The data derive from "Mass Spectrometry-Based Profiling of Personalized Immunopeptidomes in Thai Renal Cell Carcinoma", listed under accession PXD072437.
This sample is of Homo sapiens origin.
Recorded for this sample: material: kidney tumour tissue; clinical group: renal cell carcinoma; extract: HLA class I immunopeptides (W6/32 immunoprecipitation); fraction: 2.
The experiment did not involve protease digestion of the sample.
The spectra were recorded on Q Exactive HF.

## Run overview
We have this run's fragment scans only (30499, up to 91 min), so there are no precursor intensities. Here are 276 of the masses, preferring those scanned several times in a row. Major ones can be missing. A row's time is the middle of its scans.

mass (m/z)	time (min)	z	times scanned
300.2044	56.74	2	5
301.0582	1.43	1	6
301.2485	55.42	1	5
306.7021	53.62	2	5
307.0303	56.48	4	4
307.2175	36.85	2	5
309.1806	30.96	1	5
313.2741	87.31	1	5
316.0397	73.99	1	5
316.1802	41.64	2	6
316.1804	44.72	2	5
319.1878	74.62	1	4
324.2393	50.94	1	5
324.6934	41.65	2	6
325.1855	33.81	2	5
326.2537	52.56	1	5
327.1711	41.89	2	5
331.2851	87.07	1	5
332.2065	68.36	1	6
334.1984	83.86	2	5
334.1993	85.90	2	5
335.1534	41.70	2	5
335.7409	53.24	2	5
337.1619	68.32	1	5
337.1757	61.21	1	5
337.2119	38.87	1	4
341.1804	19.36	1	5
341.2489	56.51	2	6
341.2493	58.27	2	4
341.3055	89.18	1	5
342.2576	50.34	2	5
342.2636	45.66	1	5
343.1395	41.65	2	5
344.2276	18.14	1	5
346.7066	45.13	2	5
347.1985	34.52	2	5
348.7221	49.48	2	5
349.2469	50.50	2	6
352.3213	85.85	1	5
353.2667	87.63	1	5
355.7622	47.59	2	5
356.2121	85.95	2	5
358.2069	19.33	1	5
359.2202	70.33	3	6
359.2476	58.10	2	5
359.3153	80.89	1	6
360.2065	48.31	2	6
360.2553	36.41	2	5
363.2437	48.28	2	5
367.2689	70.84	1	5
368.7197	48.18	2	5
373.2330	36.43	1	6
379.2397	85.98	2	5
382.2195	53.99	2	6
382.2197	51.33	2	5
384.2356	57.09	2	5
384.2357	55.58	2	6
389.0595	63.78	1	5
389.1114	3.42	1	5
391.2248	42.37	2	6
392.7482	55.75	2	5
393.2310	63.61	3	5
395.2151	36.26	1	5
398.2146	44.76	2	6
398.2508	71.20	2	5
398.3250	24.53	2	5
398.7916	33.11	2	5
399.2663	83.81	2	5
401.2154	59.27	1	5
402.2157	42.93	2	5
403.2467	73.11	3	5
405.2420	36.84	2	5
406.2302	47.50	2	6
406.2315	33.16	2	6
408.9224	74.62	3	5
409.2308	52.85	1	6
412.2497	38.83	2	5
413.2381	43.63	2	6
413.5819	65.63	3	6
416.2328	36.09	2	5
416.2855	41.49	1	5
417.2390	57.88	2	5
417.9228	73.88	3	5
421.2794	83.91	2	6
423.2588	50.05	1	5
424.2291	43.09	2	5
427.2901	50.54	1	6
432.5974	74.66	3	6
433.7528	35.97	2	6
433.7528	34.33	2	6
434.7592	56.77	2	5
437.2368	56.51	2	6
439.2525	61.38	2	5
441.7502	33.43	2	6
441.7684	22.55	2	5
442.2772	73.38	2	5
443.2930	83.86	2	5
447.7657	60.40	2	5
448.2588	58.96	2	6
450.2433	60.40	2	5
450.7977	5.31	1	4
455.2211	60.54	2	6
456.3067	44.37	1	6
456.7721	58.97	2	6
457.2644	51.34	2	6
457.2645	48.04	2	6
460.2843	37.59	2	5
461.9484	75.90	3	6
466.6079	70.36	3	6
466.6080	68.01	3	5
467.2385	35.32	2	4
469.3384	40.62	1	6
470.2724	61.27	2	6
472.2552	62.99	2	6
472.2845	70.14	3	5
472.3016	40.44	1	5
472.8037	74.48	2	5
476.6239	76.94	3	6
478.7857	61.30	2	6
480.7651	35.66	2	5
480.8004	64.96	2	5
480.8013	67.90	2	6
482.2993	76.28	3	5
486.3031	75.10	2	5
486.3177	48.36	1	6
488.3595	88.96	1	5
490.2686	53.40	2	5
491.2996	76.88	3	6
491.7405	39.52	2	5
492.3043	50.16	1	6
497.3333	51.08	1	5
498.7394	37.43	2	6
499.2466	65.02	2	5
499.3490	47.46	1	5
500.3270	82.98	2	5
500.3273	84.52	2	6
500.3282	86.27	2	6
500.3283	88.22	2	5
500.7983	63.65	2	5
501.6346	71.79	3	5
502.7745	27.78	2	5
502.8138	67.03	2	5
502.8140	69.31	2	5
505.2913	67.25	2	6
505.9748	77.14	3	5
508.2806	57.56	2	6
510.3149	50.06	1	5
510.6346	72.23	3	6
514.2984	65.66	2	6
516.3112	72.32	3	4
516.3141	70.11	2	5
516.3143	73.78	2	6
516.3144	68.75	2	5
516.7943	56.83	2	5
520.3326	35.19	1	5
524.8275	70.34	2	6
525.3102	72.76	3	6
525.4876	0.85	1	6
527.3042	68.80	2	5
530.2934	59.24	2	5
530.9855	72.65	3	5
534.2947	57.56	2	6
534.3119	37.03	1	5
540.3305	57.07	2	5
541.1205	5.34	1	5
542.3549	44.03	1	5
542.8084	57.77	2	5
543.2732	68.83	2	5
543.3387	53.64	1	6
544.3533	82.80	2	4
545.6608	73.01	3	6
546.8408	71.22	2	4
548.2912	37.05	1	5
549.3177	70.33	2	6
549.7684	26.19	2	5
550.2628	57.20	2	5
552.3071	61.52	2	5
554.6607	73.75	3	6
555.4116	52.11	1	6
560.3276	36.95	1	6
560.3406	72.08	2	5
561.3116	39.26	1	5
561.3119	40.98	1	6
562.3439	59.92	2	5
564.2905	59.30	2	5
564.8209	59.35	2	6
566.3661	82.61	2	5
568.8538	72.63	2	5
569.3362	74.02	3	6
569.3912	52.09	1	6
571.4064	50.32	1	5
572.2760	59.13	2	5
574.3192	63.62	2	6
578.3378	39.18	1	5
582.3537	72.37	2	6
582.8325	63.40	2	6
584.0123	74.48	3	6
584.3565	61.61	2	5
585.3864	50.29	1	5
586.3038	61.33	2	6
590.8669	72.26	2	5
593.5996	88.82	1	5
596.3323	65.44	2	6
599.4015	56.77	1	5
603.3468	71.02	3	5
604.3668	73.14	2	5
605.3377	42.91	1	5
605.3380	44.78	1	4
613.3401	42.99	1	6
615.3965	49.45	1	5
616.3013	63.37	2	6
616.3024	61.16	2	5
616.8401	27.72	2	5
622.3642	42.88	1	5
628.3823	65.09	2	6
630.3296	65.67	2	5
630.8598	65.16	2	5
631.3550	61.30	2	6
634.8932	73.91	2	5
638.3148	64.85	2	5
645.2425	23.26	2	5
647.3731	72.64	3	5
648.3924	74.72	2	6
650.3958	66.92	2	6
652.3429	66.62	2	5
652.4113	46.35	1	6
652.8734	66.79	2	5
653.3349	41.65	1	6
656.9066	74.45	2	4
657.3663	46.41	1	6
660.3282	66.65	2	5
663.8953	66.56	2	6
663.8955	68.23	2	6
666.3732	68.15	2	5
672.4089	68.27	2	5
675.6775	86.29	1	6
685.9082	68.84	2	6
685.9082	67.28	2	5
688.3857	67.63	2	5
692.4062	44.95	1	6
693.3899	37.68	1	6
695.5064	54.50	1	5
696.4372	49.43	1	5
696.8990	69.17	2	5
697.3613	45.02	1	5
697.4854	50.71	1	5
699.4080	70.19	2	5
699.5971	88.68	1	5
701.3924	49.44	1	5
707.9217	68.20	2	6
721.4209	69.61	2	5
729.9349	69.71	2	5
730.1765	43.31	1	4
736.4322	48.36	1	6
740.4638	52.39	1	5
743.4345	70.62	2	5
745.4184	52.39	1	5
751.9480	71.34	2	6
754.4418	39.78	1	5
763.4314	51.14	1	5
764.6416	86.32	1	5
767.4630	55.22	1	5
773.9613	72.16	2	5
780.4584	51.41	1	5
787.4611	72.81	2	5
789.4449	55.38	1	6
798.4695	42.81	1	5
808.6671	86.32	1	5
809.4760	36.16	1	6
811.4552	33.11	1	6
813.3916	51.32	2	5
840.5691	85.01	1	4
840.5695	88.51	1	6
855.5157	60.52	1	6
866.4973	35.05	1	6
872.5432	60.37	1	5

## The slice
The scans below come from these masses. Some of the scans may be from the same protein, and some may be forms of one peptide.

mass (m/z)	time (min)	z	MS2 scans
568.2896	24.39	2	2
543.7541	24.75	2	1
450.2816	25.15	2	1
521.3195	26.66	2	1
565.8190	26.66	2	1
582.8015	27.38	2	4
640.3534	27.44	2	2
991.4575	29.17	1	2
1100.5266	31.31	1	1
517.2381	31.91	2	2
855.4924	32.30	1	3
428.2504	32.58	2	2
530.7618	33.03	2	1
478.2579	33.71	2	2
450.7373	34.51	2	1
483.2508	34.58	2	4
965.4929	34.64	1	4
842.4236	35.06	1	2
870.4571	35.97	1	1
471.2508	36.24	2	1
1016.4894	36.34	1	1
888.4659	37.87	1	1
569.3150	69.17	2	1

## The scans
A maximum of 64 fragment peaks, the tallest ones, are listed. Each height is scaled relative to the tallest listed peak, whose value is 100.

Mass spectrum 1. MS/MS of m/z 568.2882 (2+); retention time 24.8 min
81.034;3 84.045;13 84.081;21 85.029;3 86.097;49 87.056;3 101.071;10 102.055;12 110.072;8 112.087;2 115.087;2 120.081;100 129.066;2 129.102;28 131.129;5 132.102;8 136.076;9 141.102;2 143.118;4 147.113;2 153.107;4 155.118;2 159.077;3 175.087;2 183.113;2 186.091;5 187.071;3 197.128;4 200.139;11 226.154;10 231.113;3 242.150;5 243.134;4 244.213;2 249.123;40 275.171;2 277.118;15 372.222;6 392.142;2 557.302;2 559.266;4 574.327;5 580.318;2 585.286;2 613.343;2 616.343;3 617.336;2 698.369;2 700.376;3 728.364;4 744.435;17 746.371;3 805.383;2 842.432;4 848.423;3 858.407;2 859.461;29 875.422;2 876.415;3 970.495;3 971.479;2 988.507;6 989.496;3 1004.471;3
Matched peaks: 84.05: E-H2O immonium, 86.10: L/I immonium, 101.07: Q immonium, 102.06: E immonium, 112.09: R-NH3 immonium, 120.08: F immonium, 132.10: y1, 159.08: int(SA), 242.15: y2-H2O, 243.13: y2-NH3, 249.12: a2, 277.12: b2, 392.14: b3, 557.30: y5-NH3, 574.33: y5, 744.44: y7, 805.38: b7, 842.43: y8-NH3, 848.42: a8, 858.41: b8-H2O, 859.46: y8, 876.42: b8, 970.50: y9-H2O, 971.48: y9-NH3, 988.51: y9, 1004.47: b9
Best hit: FEDGIRSAQL (confidence 98%)
Protein: E3 ubiquitin-protein ligase RNF213 (RNF213, Q63HN8)

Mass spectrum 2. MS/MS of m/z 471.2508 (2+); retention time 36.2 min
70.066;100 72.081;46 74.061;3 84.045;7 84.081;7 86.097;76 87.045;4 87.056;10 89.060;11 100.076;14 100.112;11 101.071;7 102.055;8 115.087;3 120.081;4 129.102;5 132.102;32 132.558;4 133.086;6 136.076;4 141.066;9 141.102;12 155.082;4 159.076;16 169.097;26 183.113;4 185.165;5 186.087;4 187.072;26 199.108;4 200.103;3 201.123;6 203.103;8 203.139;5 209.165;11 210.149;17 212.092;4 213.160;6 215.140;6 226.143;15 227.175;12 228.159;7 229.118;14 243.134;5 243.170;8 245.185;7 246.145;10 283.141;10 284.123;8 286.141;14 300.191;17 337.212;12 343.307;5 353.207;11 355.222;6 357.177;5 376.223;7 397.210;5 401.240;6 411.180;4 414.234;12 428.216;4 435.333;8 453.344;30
Matched peaks: 70.07: P immonium, 72.08: V immonium, 84.05: E-H2O immonium, 86.10: L/I immonium, 87.06: N immonium, 102.06: E immonium, 132.10: y1, 141.10: int(PA-CO), 159.08: a2, 169.10: int(PA), 185.17: int(VL-CO), 186.09: int(AN), 187.07: b2, 213.16: int(VL), 215.14: int(LE-CO), 229.12: y2-NH3, 243.13: int(LE), 246.15: y2, 283.14: int(PAN), 286.14: b3, 397.21: y4-NH3, 414.23: y4
Best hit: GEVLEPANL (confidence 98%)
Protein: V-type proton ATPase subunit D (ATP6V1D, Q9Y5K8)

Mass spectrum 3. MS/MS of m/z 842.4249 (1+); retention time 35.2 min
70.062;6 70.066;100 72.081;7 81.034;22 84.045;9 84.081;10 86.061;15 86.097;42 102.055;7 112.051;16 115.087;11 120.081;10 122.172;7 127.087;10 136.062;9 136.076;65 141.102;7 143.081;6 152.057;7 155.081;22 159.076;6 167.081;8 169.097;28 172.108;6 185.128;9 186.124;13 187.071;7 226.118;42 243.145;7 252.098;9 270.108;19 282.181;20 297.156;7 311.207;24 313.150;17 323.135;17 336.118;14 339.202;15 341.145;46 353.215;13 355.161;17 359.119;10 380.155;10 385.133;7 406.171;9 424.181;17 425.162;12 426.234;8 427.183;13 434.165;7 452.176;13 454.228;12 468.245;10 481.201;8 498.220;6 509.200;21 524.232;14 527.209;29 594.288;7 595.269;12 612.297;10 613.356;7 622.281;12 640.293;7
Matched peaks: 70.07: P immonium, 84.05: E-H2O immonium, 86.10: L/I immonium, 102.06: E immonium, 159.08: a2, 185.13: y2-H2O, 187.07: b2, 226.12: int(GPA), 270.11: int(DGP), 282.18: int(PAI), 339.20: int(GPAI), 341.15: int(DGPA), 353.22: int(PAIA), 359.12: b4, 509.20: b6-H2O, 527.21: b6, 612.30: a7, 622.28: b7-H2O, 640.29: b7
Best hit: GEDGPAIAI (confidence 98%)
Protein: Plastin-1 (PLS1, Q14651)

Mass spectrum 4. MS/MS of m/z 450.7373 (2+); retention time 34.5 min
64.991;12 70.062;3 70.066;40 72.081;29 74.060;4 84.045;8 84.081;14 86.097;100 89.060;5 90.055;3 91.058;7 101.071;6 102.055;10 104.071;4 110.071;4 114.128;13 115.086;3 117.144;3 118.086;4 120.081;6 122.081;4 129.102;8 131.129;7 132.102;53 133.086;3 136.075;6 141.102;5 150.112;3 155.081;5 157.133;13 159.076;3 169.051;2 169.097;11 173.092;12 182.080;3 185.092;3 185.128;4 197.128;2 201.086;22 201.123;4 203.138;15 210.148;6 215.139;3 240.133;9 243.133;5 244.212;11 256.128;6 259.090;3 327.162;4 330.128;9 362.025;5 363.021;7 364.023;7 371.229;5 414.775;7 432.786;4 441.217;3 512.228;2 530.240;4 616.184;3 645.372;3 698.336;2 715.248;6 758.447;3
Matched peaks: 70.07: P immonium, 84.05: E-H2O immonium, 86.10: L/I immonium, 102.06: E immonium, 132.10: y1, 141.10: int(PA-CO), 169.10: int(PA), 173.09: a2, 185.09: int(SP), 185.13: y2-H2O, 201.09: b2, 201.12: int(LS), 203.14: y2, 215.14: int(EL-CO), 240.13: int(PAA), 243.13: int(EL), 256.13: int(SPA), 259.09: int(EE), 330.13: b3, 371.23: y4, 512.23: b5-H2O, 530.24: b5, 698.34: b7
Best hit: AEELSPAAL (confidence 95%)
Protein: Rho guanine nucleotide exchange factor 35 (ARHGEF35, A5YM69) (or a close relative)

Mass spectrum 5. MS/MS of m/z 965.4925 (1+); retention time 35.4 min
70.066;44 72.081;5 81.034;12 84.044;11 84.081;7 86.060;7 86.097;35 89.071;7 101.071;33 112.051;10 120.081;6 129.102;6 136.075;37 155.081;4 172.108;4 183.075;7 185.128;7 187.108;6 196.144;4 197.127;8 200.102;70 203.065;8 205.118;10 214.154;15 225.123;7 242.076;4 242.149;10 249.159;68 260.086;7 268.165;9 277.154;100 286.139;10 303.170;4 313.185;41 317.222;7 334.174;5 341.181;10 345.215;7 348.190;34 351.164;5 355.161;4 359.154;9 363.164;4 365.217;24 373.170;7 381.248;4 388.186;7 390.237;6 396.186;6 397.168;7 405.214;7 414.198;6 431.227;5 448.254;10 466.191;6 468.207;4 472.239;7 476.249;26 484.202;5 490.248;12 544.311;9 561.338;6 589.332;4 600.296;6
Matched peaks: 72.08: V immonium, 84.04: Q-NH3 immonium, 86.10: L/I immonium, 101.07: Q immonium, 136.08: Y immonium, 187.11: y2-H2O, 205.12: y2, 242.08: int(GDS-H2O), 249.16: a2, 260.09: int(GDS), 277.15: b2, 286.14: int(IGD), 313.19: int(LAQ), 348.19: b3, 359.15: y4-H2O, 373.17: int(IGDS), 414.20: int(QIGD), 448.25: a4, 472.24: y5-H2O, 476.25: b4, 490.25: y5, 561.34: a5, 589.33: b5, 600.30: y6-H2O
Best hit: YLAQIGDSV (confidence 98%)
Protein: Vascular cell adhesion protein 1 (VCAM1, P19320)

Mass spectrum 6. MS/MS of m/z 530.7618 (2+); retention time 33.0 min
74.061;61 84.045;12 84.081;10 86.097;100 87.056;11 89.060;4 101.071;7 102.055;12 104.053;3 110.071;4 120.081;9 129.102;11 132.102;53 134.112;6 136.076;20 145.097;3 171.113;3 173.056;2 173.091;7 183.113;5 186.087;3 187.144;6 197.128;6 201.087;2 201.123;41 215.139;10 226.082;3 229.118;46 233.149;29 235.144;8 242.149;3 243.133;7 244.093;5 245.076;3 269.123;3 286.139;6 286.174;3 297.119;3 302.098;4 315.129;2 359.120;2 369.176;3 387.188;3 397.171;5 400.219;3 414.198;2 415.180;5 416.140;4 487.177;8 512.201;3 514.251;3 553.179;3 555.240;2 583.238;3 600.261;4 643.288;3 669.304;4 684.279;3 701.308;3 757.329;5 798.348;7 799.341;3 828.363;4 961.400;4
Matched peaks: 74.06: T immonium, 84.05: E-H2O immonium, 86.10: L/I immonium, 87.06: N immonium, 102.06: E immonium, 132.10: y1, 145.10: int(AT-CO), 171.11: int(IG), 173.06: int(GD), 173.09: int(AT), 186.09: int(NA), 201.12: a2, 215.14: y2-H2O, 226.08: int(EN-H2O), 229.12: b2, 233.15: y2, 243.13: int(EI), 244.09: int(EN), 245.08: int(DE), 286.14: int(IGD), 286.17: y3-H2O, 297.12: int(ENA-H2O), 302.10: int(GDE), 315.13: int(ENA), 359.12: int(DEN), 400.22: y4-H2O, 415.18: int(EIGD), 416.14: int(GDEN), 514.25: b5, 643.29: b6, 701.31: y7-H2O, 757.33: b7, 828.36: b8
Best hit: VEIGDENATL (confidence 99%)
Protein: Putative hydrolase DDAH2 (DDAH2, O95865)

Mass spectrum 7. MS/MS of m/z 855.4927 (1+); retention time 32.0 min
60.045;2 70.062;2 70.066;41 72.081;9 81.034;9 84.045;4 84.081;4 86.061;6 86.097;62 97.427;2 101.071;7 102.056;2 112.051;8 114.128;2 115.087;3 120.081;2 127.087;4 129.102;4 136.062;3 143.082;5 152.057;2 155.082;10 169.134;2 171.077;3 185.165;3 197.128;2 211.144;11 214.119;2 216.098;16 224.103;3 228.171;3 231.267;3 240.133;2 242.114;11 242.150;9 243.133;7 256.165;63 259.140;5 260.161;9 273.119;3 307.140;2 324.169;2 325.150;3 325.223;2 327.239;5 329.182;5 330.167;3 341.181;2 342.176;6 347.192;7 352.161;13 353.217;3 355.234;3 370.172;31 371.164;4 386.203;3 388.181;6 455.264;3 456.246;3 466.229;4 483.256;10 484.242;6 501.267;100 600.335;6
Matched peaks: 60.05: S immonium, 70.07: P immonium, 72.08: V immonium, 84.05: Q-NH3 immonium, 86.10: L/I immonium, 101.07: Q immonium, 115.09: a2, 127.09: int(PG-CO), 143.08: b2, 155.08: int(PG), 169.13: int(VP-CO), 197.13: int(VP), 216.10: int(SQ), 224.10: int(PGS-H2O), 228.17: a3, 242.11: int(PGS), 242.15: y2-H2O, 256.17: b3, 260.16: y2, 273.12: int(GSQ), 327.24: a4, 329.18: y3-H2O, 341.18: int(VPGS), 347.19: y3, 355.23: b4, 370.17: int(PGSQ), 386.20: y4-H2O, 483.26: y5-H2O, 484.24: y5-NH3, 501.27: y5, 600.34: y6
Best hit: AAIVPGSQL (confidence 98%)
Protein: Interleukin-15 receptor subunit alpha (IL15RA, Q13261)

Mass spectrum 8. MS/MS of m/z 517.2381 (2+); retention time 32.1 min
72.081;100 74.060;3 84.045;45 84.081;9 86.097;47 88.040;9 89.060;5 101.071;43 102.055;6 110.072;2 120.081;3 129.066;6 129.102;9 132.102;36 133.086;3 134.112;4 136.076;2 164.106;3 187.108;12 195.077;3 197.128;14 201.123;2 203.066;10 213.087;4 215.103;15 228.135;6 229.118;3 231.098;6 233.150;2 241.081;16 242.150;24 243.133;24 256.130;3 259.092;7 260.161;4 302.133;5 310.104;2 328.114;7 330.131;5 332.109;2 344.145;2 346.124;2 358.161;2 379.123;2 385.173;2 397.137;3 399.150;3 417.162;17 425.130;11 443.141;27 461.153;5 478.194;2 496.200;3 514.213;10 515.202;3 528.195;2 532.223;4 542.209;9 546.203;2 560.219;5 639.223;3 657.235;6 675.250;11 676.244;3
Matched peaks: 72.08: V immonium, 84.05: E-H2O immonium, 86.10: L/I immonium, 88.04: D immonium, 101.07: Q immonium, 102.06: a1, 132.10: y1, 187.11: int(DV-CO), 203.07: int(SD), 215.10: int(DV), 228.14: int(VQ), 231.10: a2, 241.08: b2-H2O, 242.15: y2-H2O, 243.13: y2-NH3, 259.09: b2, 260.16: y2, 302.13: int(SDV), 328.11: b3-H2O, 330.13: int(DVD), 332.11: int(ESD), 346.12: b3, 417.16: int(SDVD), 443.14: b4-H2O, 461.15: b4, 532.22: a5, 542.21: b5-H2O, 560.22: b5, 657.24: b6-H2O, 675.25: b6
Best hit: EESDVDVQL (confidence 99%)
Protein: Asparagine--tRNA ligase, cytoplasmic (NARS1, O43776)

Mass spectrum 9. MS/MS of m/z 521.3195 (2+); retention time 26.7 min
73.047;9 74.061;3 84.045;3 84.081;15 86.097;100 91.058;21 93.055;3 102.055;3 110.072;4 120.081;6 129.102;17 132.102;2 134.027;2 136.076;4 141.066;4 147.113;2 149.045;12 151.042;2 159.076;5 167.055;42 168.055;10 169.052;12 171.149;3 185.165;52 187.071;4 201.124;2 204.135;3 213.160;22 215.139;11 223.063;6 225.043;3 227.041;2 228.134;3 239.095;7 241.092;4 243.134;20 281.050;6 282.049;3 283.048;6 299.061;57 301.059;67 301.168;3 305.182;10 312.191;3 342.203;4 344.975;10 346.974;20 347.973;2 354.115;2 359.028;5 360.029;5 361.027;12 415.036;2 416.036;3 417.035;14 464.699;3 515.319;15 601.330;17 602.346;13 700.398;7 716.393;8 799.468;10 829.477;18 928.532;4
Matched peaks: 74.06: T immonium, 84.08: K-NH3 immonium, 86.10: L/I immonium, 129.10: y1-H2O, 147.11: y1, 185.17: a2, 204.14: y2, 213.16: b2, 305.18: y3, 312.19: int(PLT), 515.32: y5, 602.35: y6, 716.39: y7, 829.48: y8
Best hit: IVLNSPLTGK (confidence 99%)
Protein: Protein Aster-C (GRAMD1C, Q8IYS0)

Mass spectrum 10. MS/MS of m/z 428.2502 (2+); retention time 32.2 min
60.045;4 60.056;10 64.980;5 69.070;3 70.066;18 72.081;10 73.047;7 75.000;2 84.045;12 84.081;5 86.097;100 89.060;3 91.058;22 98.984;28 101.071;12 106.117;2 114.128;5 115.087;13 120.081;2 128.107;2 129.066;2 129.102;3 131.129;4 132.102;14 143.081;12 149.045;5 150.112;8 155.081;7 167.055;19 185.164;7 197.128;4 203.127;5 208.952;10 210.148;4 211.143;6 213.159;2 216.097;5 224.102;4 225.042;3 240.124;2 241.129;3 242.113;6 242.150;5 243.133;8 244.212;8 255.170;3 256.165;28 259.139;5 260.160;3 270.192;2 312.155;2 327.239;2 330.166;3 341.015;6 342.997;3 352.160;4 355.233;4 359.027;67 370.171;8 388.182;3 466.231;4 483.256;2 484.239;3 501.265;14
Same neutral mass as scan 7, in a different charge state and at about the same time. The peaks in common include that scan's b2, b3, b4, y2 and y5.
Matched peaks: 60.05: S immonium, 70.07: P immonium, 72.08: V immonium, 84.05: Q-NH3 immonium, 86.10: L/I immonium, 101.07: Q immonium, 115.09: a2, 132.10: y1, 143.08: b2, 224.10: int(PGS-H2O), 242.11: int(PGS), 242.15: y2-H2O, 243.13: y2-NH3, 256.17: b3, 260.16: y2, 327.24: a4, 330.17: y3-NH3, 355.23: b4, 370.17: int(PGSQ), 483.26: y5-H2O, 484.24: y5-NH3, 501.27: y5
Best hit: AAIVPGSQL (confidence 98%)
Protein: Interleukin-15 receptor subunit alpha (IL15RA, Q13261)

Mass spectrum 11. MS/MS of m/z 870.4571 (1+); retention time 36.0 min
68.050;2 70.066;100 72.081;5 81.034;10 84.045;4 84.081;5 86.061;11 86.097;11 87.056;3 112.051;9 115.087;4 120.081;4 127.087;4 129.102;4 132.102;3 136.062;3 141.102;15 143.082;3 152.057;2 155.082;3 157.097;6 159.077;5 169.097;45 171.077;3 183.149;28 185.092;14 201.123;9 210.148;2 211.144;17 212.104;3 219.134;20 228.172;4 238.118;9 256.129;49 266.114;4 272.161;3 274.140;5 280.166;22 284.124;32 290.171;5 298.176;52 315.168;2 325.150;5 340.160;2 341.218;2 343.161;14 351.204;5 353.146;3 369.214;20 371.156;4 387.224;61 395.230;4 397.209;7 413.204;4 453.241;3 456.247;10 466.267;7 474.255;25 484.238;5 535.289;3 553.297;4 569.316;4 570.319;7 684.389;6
Matched peaks: 70.07: P immonium, 86.10: L/I immonium, 132.10: y1, 141.10: int(AP-CO), 157.10: int(SP-CO), 159.08: a2, 169.10: int(AP), 183.15: int(PI-CO), 185.09: int(SP), 201.12: y2-H2O, 211.14: int(PI), 219.13: y2, 256.13: a3, 272.16: y3-H2O, 280.17: int(PIS-H2O), 284.12: b3, 290.17: y3, 298.18: int(PIS), 343.16: int(SPAS), 369.21: y4-H2O, 387.22: y4, 395.23: int(PISP), 397.21: b4, 456.25: y5-H2O, 466.27: int(PISPA), 474.26: y5, 484.24: b5, 553.30: int(PISPAS), 684.39: y7
Best hit: DAPISPASI (confidence 99%)
Protein: Transducin-like enhancer protein 4 (TLE4, Q04727)

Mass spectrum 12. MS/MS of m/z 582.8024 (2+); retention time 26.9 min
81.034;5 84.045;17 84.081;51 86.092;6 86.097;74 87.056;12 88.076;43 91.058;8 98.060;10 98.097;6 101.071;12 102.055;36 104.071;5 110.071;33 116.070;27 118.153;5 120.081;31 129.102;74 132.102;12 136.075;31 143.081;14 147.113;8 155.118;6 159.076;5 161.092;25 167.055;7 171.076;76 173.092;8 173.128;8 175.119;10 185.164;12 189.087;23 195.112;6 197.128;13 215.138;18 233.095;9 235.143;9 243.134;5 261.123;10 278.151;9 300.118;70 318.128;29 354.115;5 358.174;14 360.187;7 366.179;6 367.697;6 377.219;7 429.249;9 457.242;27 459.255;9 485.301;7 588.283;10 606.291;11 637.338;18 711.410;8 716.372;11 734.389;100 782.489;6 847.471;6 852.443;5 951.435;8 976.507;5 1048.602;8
Matched peaks: 84.05: E-H2O immonium, 84.08: K-NH3 immonium, 86.10: L/I immonium, 102.06: E immonium, 129.10: y1-H2O, 136.08: Y immonium, 147.11: y1, 161.09: a2, 171.08: b2-H2O, 189.09: b2, 195.11: int(PP), 215.14: int(EI-CO), 243.13: int(EI), 261.12: y2-NH3, 278.15: y2, 300.12: b3-H2O, 318.13: b3, 358.17: int(PPY), 367.70: y6++, 377.22: y3, 457.24: int(PPYV), 588.28: int(PPYVM), 637.34: y5, 734.39: y6, 847.47: y7, 976.51: y8
Best hit: STEIPPYVMK (confidence 99%)
Protein: TM2 domain-containing protein 3 (TM2D3, Q9BRN9)

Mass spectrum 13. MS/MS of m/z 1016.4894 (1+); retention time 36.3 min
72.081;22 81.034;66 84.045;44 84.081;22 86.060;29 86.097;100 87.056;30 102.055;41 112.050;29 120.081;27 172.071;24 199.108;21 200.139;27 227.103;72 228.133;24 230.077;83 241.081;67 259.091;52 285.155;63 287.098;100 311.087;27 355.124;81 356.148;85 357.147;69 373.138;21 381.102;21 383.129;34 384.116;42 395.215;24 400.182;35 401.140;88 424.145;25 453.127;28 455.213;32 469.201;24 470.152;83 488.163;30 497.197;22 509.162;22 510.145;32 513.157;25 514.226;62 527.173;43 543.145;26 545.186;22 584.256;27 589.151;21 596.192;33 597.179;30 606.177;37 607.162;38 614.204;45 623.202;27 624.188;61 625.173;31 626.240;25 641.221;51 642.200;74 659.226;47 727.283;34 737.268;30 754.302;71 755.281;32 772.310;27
Matched peaks: 84.05: E-H2O immonium, 86.10: L/I immonium, 87.06: N immonium, 102.06: a1, 259.09: b2, 285.16: int(GNI), 287.10: int(NDG), 373.14: b3, 400.18: int(DGNI), 401.14: int(NDGN), 470.15: b4-H2O, 488.16: b4, 527.17: b5-H2O, 545.19: b5, 641.22: b6-H2O, 642.20: b6-NH3, 659.23: b6, 754.30: b7-H2O, 755.28: b7-NH3, 772.31: b7
Best hit: EENDGNIIL (confidence 99%)
Protein: Liprin-beta-1 (PPFIBP1, Q86W92)

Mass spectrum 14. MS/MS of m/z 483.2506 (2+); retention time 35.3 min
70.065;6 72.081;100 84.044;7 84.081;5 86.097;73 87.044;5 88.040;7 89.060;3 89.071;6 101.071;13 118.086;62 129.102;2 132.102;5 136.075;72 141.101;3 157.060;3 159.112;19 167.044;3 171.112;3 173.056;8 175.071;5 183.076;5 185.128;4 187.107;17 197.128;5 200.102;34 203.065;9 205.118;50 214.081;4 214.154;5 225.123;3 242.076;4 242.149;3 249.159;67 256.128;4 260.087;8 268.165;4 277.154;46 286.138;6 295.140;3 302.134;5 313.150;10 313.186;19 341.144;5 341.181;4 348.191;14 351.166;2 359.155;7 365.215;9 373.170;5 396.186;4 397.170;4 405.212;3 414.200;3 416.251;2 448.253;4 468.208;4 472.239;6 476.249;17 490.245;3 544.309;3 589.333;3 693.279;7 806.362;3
Same neutral mass as scan 5, at another charge and at about the same time. Shared peaks include scan 5's b2, b3, b4, b5, y2 and y5.
Matched peaks: 72.08: V immonium, 84.04: Q-NH3 immonium, 86.10: L/I immonium, 88.04: D immonium, 101.07: Q immonium, 118.09: y1, 136.08: Y immonium, 171.11: int(IG), 173.06: int(GD), 175.07: int(DS-CO), 185.13: int(LA), 187.11: y2-H2O, 200.10: int(AQ), 203.07: int(DS), 205.12: y2, 214.15: int(QI-CO), 242.08: int(GDS-H2O), 242.15: int(QI), 249.16: a2, 260.09: int(GDS), 277.15: b2, 286.14: int(IGD), 302.13: y3-H2O, 313.19: int(LAQ), 348.19: b3, 359.16: y4-H2O, 373.17: int(IGDS), 414.20: int(QIGD), 448.25: a4, 472.24: y5-H2O, 476.25: b4, 490.25: y5, 589.33: b5
Best hit: YLAQIGDSV (confidence 99%)
Protein: Vascular cell adhesion protein 1 (VCAM1, P19320)

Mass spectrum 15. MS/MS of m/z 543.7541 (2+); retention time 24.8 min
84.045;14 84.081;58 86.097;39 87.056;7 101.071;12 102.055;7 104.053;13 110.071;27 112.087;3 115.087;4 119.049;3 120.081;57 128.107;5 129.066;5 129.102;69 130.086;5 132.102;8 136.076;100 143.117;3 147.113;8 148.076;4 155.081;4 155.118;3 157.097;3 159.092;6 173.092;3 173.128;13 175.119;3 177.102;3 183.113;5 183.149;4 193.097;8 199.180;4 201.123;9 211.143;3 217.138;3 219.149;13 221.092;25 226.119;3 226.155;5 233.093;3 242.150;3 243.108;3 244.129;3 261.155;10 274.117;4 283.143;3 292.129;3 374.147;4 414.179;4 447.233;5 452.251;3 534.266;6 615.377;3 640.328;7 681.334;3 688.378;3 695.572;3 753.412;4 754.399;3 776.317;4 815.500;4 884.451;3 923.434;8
Matched peaks: 84.08: K-NH3 immonium, 87.06: N immonium, 120.08: F immonium, 129.10: y1-H2O, 130.09: y1-NH3, 136.08: Y immonium, 147.11: y1, 159.09: W immonium, 193.10: a2, 221.09: b2, 243.11: int(GAN), 244.13: y2-NH3, 261.16: y2, 274.12: b3-H2O, 292.13: b3, 447.23: y3, 534.27: y4, 681.33: y5, 923.43: y8
Best hit: YGANFSWNK (confidence 99%)
Protein: NADH dehydrogenase [ubiquinone] iron-sulfur protein 4, mitochondrial (NDUFS4, O43181)

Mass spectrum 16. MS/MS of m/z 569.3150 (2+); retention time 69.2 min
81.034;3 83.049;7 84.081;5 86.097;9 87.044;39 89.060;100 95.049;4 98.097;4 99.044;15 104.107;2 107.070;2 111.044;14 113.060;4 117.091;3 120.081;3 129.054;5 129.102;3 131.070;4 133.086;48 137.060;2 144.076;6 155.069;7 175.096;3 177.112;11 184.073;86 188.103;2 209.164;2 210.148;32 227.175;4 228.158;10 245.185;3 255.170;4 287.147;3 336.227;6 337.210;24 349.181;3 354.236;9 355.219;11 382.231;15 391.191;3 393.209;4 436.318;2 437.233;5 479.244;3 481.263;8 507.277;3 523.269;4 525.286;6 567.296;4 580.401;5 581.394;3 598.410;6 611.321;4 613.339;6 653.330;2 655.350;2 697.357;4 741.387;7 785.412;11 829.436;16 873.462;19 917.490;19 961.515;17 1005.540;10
Matched peaks: none made
Best hit: no confident match

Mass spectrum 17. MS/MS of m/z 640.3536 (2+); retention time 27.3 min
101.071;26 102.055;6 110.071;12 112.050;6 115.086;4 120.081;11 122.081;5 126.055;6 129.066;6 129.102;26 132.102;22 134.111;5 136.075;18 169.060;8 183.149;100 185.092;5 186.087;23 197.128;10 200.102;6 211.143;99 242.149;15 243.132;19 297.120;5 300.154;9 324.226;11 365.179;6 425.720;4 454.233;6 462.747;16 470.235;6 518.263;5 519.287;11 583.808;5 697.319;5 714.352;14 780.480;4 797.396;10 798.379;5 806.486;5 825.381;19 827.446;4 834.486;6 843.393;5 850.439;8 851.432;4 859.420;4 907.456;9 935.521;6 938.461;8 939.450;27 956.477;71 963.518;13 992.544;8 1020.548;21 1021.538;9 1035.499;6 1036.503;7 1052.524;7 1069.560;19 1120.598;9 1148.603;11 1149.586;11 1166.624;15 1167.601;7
Matched peaks: 101.07: Q immonium, 102.06: E immonium, 129.07: int(GA), 132.10: y1, 183.15: a2, 186.09: int(GQ), 211.14: b2, 242.15: y2-H2O, 243.13: y2-NH3, 300.15: y3-NH3, 324.23: b3, 470.24: y9-NH3++, 583.81: y11++, 806.49: a8, 834.49: b8, 859.42: y8, 938.46: y9-H2O, 939.45: y9-NH3, 956.48: y9, 963.52: b9, 992.54: a10, 1020.55: b10, 1052.52: y10-NH3, 1069.56: y10, 1148.60: b11, 1149.59: y11-NH3, 1166.62: y11
Best hit: LPLPREGAEGQI (confidence 99%)
Protein: Cadherin-16 (CDH16, O75309)

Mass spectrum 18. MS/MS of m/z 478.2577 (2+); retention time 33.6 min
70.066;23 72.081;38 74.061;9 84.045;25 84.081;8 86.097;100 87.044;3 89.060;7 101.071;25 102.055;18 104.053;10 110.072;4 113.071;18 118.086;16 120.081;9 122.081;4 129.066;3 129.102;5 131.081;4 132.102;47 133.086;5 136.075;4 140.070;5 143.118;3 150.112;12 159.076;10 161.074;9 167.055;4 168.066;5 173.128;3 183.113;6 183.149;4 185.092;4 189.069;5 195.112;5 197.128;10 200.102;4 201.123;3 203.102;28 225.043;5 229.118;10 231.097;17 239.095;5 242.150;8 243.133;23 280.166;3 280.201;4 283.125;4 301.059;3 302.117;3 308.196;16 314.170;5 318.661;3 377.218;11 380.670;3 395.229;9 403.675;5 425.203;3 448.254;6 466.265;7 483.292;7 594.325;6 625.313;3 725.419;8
Matched peaks: 70.07: P immonium, 74.06: a1, 84.05: E-H2O immonium, 86.10: L/I immonium, 101.07: Q immonium, 102.06: E immonium, 132.10: y1, 203.10: a2, 231.10: b2, 242.15: y2-H2O, 243.13: y2-NH3, 308.20: int(PPI), 314.17: y3-NH3, 395.23: int(PPIS), 425.20: b4, 466.27: int(PPISA), 594.33: int(PPISAQ), 625.31: b6, 725.42: y7
Best hit: TEPPISAQL (confidence 70%)
Protein: Actin-histidine N-methyltransferase (SETD3, Q86TU7), if the peptide is right

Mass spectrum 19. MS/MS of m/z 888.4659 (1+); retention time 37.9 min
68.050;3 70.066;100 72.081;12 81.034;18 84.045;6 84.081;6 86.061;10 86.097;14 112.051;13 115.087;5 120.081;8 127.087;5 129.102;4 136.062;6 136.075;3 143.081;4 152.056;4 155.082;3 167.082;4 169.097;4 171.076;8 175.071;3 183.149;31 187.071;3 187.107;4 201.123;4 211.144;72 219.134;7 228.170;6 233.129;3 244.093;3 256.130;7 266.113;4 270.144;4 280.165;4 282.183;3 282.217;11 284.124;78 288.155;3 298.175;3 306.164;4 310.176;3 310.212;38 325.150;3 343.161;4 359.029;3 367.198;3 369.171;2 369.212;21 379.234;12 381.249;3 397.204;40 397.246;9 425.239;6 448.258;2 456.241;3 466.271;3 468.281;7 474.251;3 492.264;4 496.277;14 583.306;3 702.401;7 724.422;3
Matched peaks: 70.07: P immonium, 72.08: V immonium, 86.10: L/I immonium, 169.10: int(AP), 175.07: int(SS), 183.15: int(PL-CO), 187.07: b2, 187.11: int(VS), 201.12: y2-H2O, 211.14: int(PL), 219.13: y2, 256.13: a3, 282.18: int(APL), 284.12: b3, 288.16: y3-H2O, 306.16: y3, 310.21: int(PLV), 369.21: a4, 381.25: int(APLV), 397.20: b4, 397.25: int(PLVS), 468.28: a5, 474.25: y5-H2O, 492.26: y5, 496.28: b5, 583.31: b6, 702.40: y7
Best hit: DAPLVSSSL (confidence 99%)
Protein: StAR-related lipid transfer protein 13 (STARD13, Q9Y3M8)

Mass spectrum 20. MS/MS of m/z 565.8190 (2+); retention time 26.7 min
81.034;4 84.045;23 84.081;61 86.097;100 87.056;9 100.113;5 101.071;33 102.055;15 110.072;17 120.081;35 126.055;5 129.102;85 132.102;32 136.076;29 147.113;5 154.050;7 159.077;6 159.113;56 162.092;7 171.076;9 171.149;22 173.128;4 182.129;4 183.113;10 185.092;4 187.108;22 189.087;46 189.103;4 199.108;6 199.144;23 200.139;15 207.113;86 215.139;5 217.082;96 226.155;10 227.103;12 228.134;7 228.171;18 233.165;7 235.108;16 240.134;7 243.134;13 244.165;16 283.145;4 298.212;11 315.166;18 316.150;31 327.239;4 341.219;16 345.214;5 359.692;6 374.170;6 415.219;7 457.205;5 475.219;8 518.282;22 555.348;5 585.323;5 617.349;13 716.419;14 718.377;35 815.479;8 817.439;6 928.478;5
Matched peaks: 84.05: E-H2O immonium, 84.08: K-NH3 immonium, 86.10: L/I immonium, 102.06: E immonium, 132.10: y1, 189.09: a2, 217.08: b2, 243.13: y2-H2O, 298.21: int(VVV), 316.15: b3, 327.24: int(VVK), 415.22: b4, 518.28: y4, 617.35: y5, 716.42: y6
Best hit: SEVVVVKEEL (confidence 99%)
Protein: S1 RNA-binding domain-containing protein 1 (SRBD1, Q8N5C6)

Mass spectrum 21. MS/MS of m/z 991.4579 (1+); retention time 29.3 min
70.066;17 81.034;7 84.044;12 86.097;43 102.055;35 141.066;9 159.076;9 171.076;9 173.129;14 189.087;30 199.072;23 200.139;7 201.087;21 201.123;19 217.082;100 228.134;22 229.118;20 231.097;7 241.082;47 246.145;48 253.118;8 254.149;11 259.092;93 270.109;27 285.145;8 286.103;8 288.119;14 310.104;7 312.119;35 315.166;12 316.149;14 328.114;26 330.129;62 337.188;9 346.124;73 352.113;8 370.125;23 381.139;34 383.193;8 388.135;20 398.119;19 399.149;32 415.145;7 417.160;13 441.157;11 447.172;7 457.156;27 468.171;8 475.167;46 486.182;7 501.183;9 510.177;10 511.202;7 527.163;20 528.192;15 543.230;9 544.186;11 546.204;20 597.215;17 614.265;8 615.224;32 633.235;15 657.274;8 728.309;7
Matched peaks: 84.04: E-H2O immonium, 86.10: L/I immonium, 102.06: E immonium, 189.09: a2, 217.08: b2, 228.13: y2-H2O, 246.15: y2, 270.11: int(EAS-H2O), 288.12: int(EAS), 312.12: int(EEA-H2O), 315.17: int(SIN), 330.13: int(EEA), 346.12: b3, 370.13: int(EEE-H2O), 388.14: int(EEE), 417.16: int(EEAS), 447.17: a4, 457.16: b4-H2O, 475.17: b4, 528.19: b5-H2O, 546.20: b5, 615.22: b6-H2O, 633.24: b6, 728.31: b7-H2O
Best hit: SEEEASINL (confidence 99%)
Protein: Fructose-bisphosphate aldolase A (ALDOA, P04075)

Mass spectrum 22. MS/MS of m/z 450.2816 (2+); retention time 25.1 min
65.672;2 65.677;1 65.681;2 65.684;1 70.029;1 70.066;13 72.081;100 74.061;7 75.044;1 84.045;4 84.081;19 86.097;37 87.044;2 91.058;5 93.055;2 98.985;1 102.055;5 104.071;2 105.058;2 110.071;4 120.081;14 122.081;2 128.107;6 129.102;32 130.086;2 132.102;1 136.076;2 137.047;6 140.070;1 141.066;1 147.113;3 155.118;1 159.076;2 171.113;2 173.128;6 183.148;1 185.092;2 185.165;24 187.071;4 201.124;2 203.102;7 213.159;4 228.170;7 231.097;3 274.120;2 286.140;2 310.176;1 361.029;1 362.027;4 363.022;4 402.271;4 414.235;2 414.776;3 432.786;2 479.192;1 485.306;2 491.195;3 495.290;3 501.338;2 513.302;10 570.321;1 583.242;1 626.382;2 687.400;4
Matched peaks: 72.08: V immonium, 84.05: E-H2O immonium, 84.08: K-NH3 immonium, 86.10: L/I immonium, 102.06: E immonium, 159.08: int(GE-CO), 171.11: int(LG), 185.17: a2, 187.07: int(GE), 213.16: b2, 228.17: int(VK), 286.14: int(GEV), 402.27: y4, 414.24: int(GEVK), 501.34: y5, 626.38: b6, 687.40: y7
Best hit: VLGEVKVGV (confidence 55%)
Protein: Adenylosuccinate synthetase isozyme 1 (ADSS1, Q8N142), if the peptide is right

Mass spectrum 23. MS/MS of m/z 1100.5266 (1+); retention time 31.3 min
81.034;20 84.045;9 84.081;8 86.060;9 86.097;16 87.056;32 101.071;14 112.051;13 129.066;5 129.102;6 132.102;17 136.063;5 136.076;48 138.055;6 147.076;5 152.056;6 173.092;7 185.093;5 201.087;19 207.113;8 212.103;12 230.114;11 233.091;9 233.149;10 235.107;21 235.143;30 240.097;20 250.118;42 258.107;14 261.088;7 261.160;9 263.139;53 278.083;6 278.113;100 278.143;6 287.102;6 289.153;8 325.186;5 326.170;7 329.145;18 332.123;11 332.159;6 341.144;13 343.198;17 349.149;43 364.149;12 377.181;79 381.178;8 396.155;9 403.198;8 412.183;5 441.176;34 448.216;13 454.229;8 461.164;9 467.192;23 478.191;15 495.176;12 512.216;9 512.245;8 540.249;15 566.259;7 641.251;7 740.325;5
Matched peaks: 84.05: E-H2O immonium, 86.10: L/I immonium, 87.06: N immonium, 101.07: Q immonium, 132.10: y1, 136.08: Y immonium, 233.15: y2, 235.14: a2, 263.14: b2, 329.15: int(AEQ), 343.20: y3-H2O, 349.15: int(NYA), 364.15: int(YAE), 377.18: b3, 441.18: int(YNY), 478.19: int(NYAE), 512.22: int(YNYA), 540.25: b4, 740.33: b6
Best hit: VYNYAEQTL (confidence 99%)
Protein: RNA-binding protein 4 (RBM4, Q9BWF3)

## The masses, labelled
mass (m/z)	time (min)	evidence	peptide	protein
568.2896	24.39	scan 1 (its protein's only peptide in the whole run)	FEDGIRSAQL	RNF213 (rests on one peptide)
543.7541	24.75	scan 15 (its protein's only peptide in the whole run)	YGANFSWNK	NDUFS4 (rests on one peptide)
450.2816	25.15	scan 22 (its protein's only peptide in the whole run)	VLGEVKVGV (uncertain)	ADSS1, if the peptide is right (rests on one peptide)
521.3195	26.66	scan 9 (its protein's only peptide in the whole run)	IVLNSPLTGK	GRAMD1C (rests on one peptide)
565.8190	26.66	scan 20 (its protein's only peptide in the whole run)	SEVVVVKEEL	SRBD1 (rests on one peptide)
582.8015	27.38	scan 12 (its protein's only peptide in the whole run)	STEIPPYVMK	TM2D3 (rests on one peptide)
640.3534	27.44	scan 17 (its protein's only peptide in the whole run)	LPLPREGAEGQI	CDH16 (rests on one peptide)
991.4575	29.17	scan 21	SEEEASINL	ALDOA
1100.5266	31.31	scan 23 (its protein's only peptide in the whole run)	VYNYAEQTL	RBM4 (rests on one peptide)
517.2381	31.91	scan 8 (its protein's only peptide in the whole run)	EESDVDVQL	NARS1 (rests on one peptide)
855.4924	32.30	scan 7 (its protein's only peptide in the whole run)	AAIVPGSQL	IL15RA (rests on one peptide)
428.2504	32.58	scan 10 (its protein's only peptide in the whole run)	AAIVPGSQL	IL15RA (rests on one peptide)
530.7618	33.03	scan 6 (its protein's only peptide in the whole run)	VEIGDENATL	DDAH2 (rests on one peptide)
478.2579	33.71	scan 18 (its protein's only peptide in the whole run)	TEPPISAQL (uncertain)	SETD3, if the peptide is right (rests on one peptide)
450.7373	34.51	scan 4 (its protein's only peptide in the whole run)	AEELSPAAL	ARHGEF35 (or a close relative) (rests on one peptide)
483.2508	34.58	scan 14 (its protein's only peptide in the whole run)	YLAQIGDSV	VCAM1 (rests on one peptide)
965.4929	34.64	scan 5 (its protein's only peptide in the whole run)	YLAQIGDSV	VCAM1 (rests on one peptide)
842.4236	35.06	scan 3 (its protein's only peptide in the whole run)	GEDGPAIAI	PLS1 (rests on one peptide)
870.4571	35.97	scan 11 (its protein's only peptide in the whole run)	DAPISPASI	TLE4 (rests on one peptide)
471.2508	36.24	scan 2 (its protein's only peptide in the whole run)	GEVLEPANL	ATP6V1D (rests on one peptide)
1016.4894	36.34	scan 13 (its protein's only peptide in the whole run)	EENDGNIIL	PPFIBP1 (rests on one peptide)
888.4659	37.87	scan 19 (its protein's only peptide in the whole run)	DAPLVSSSL	STARD13 (rests on one peptide)
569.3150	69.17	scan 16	unknown	-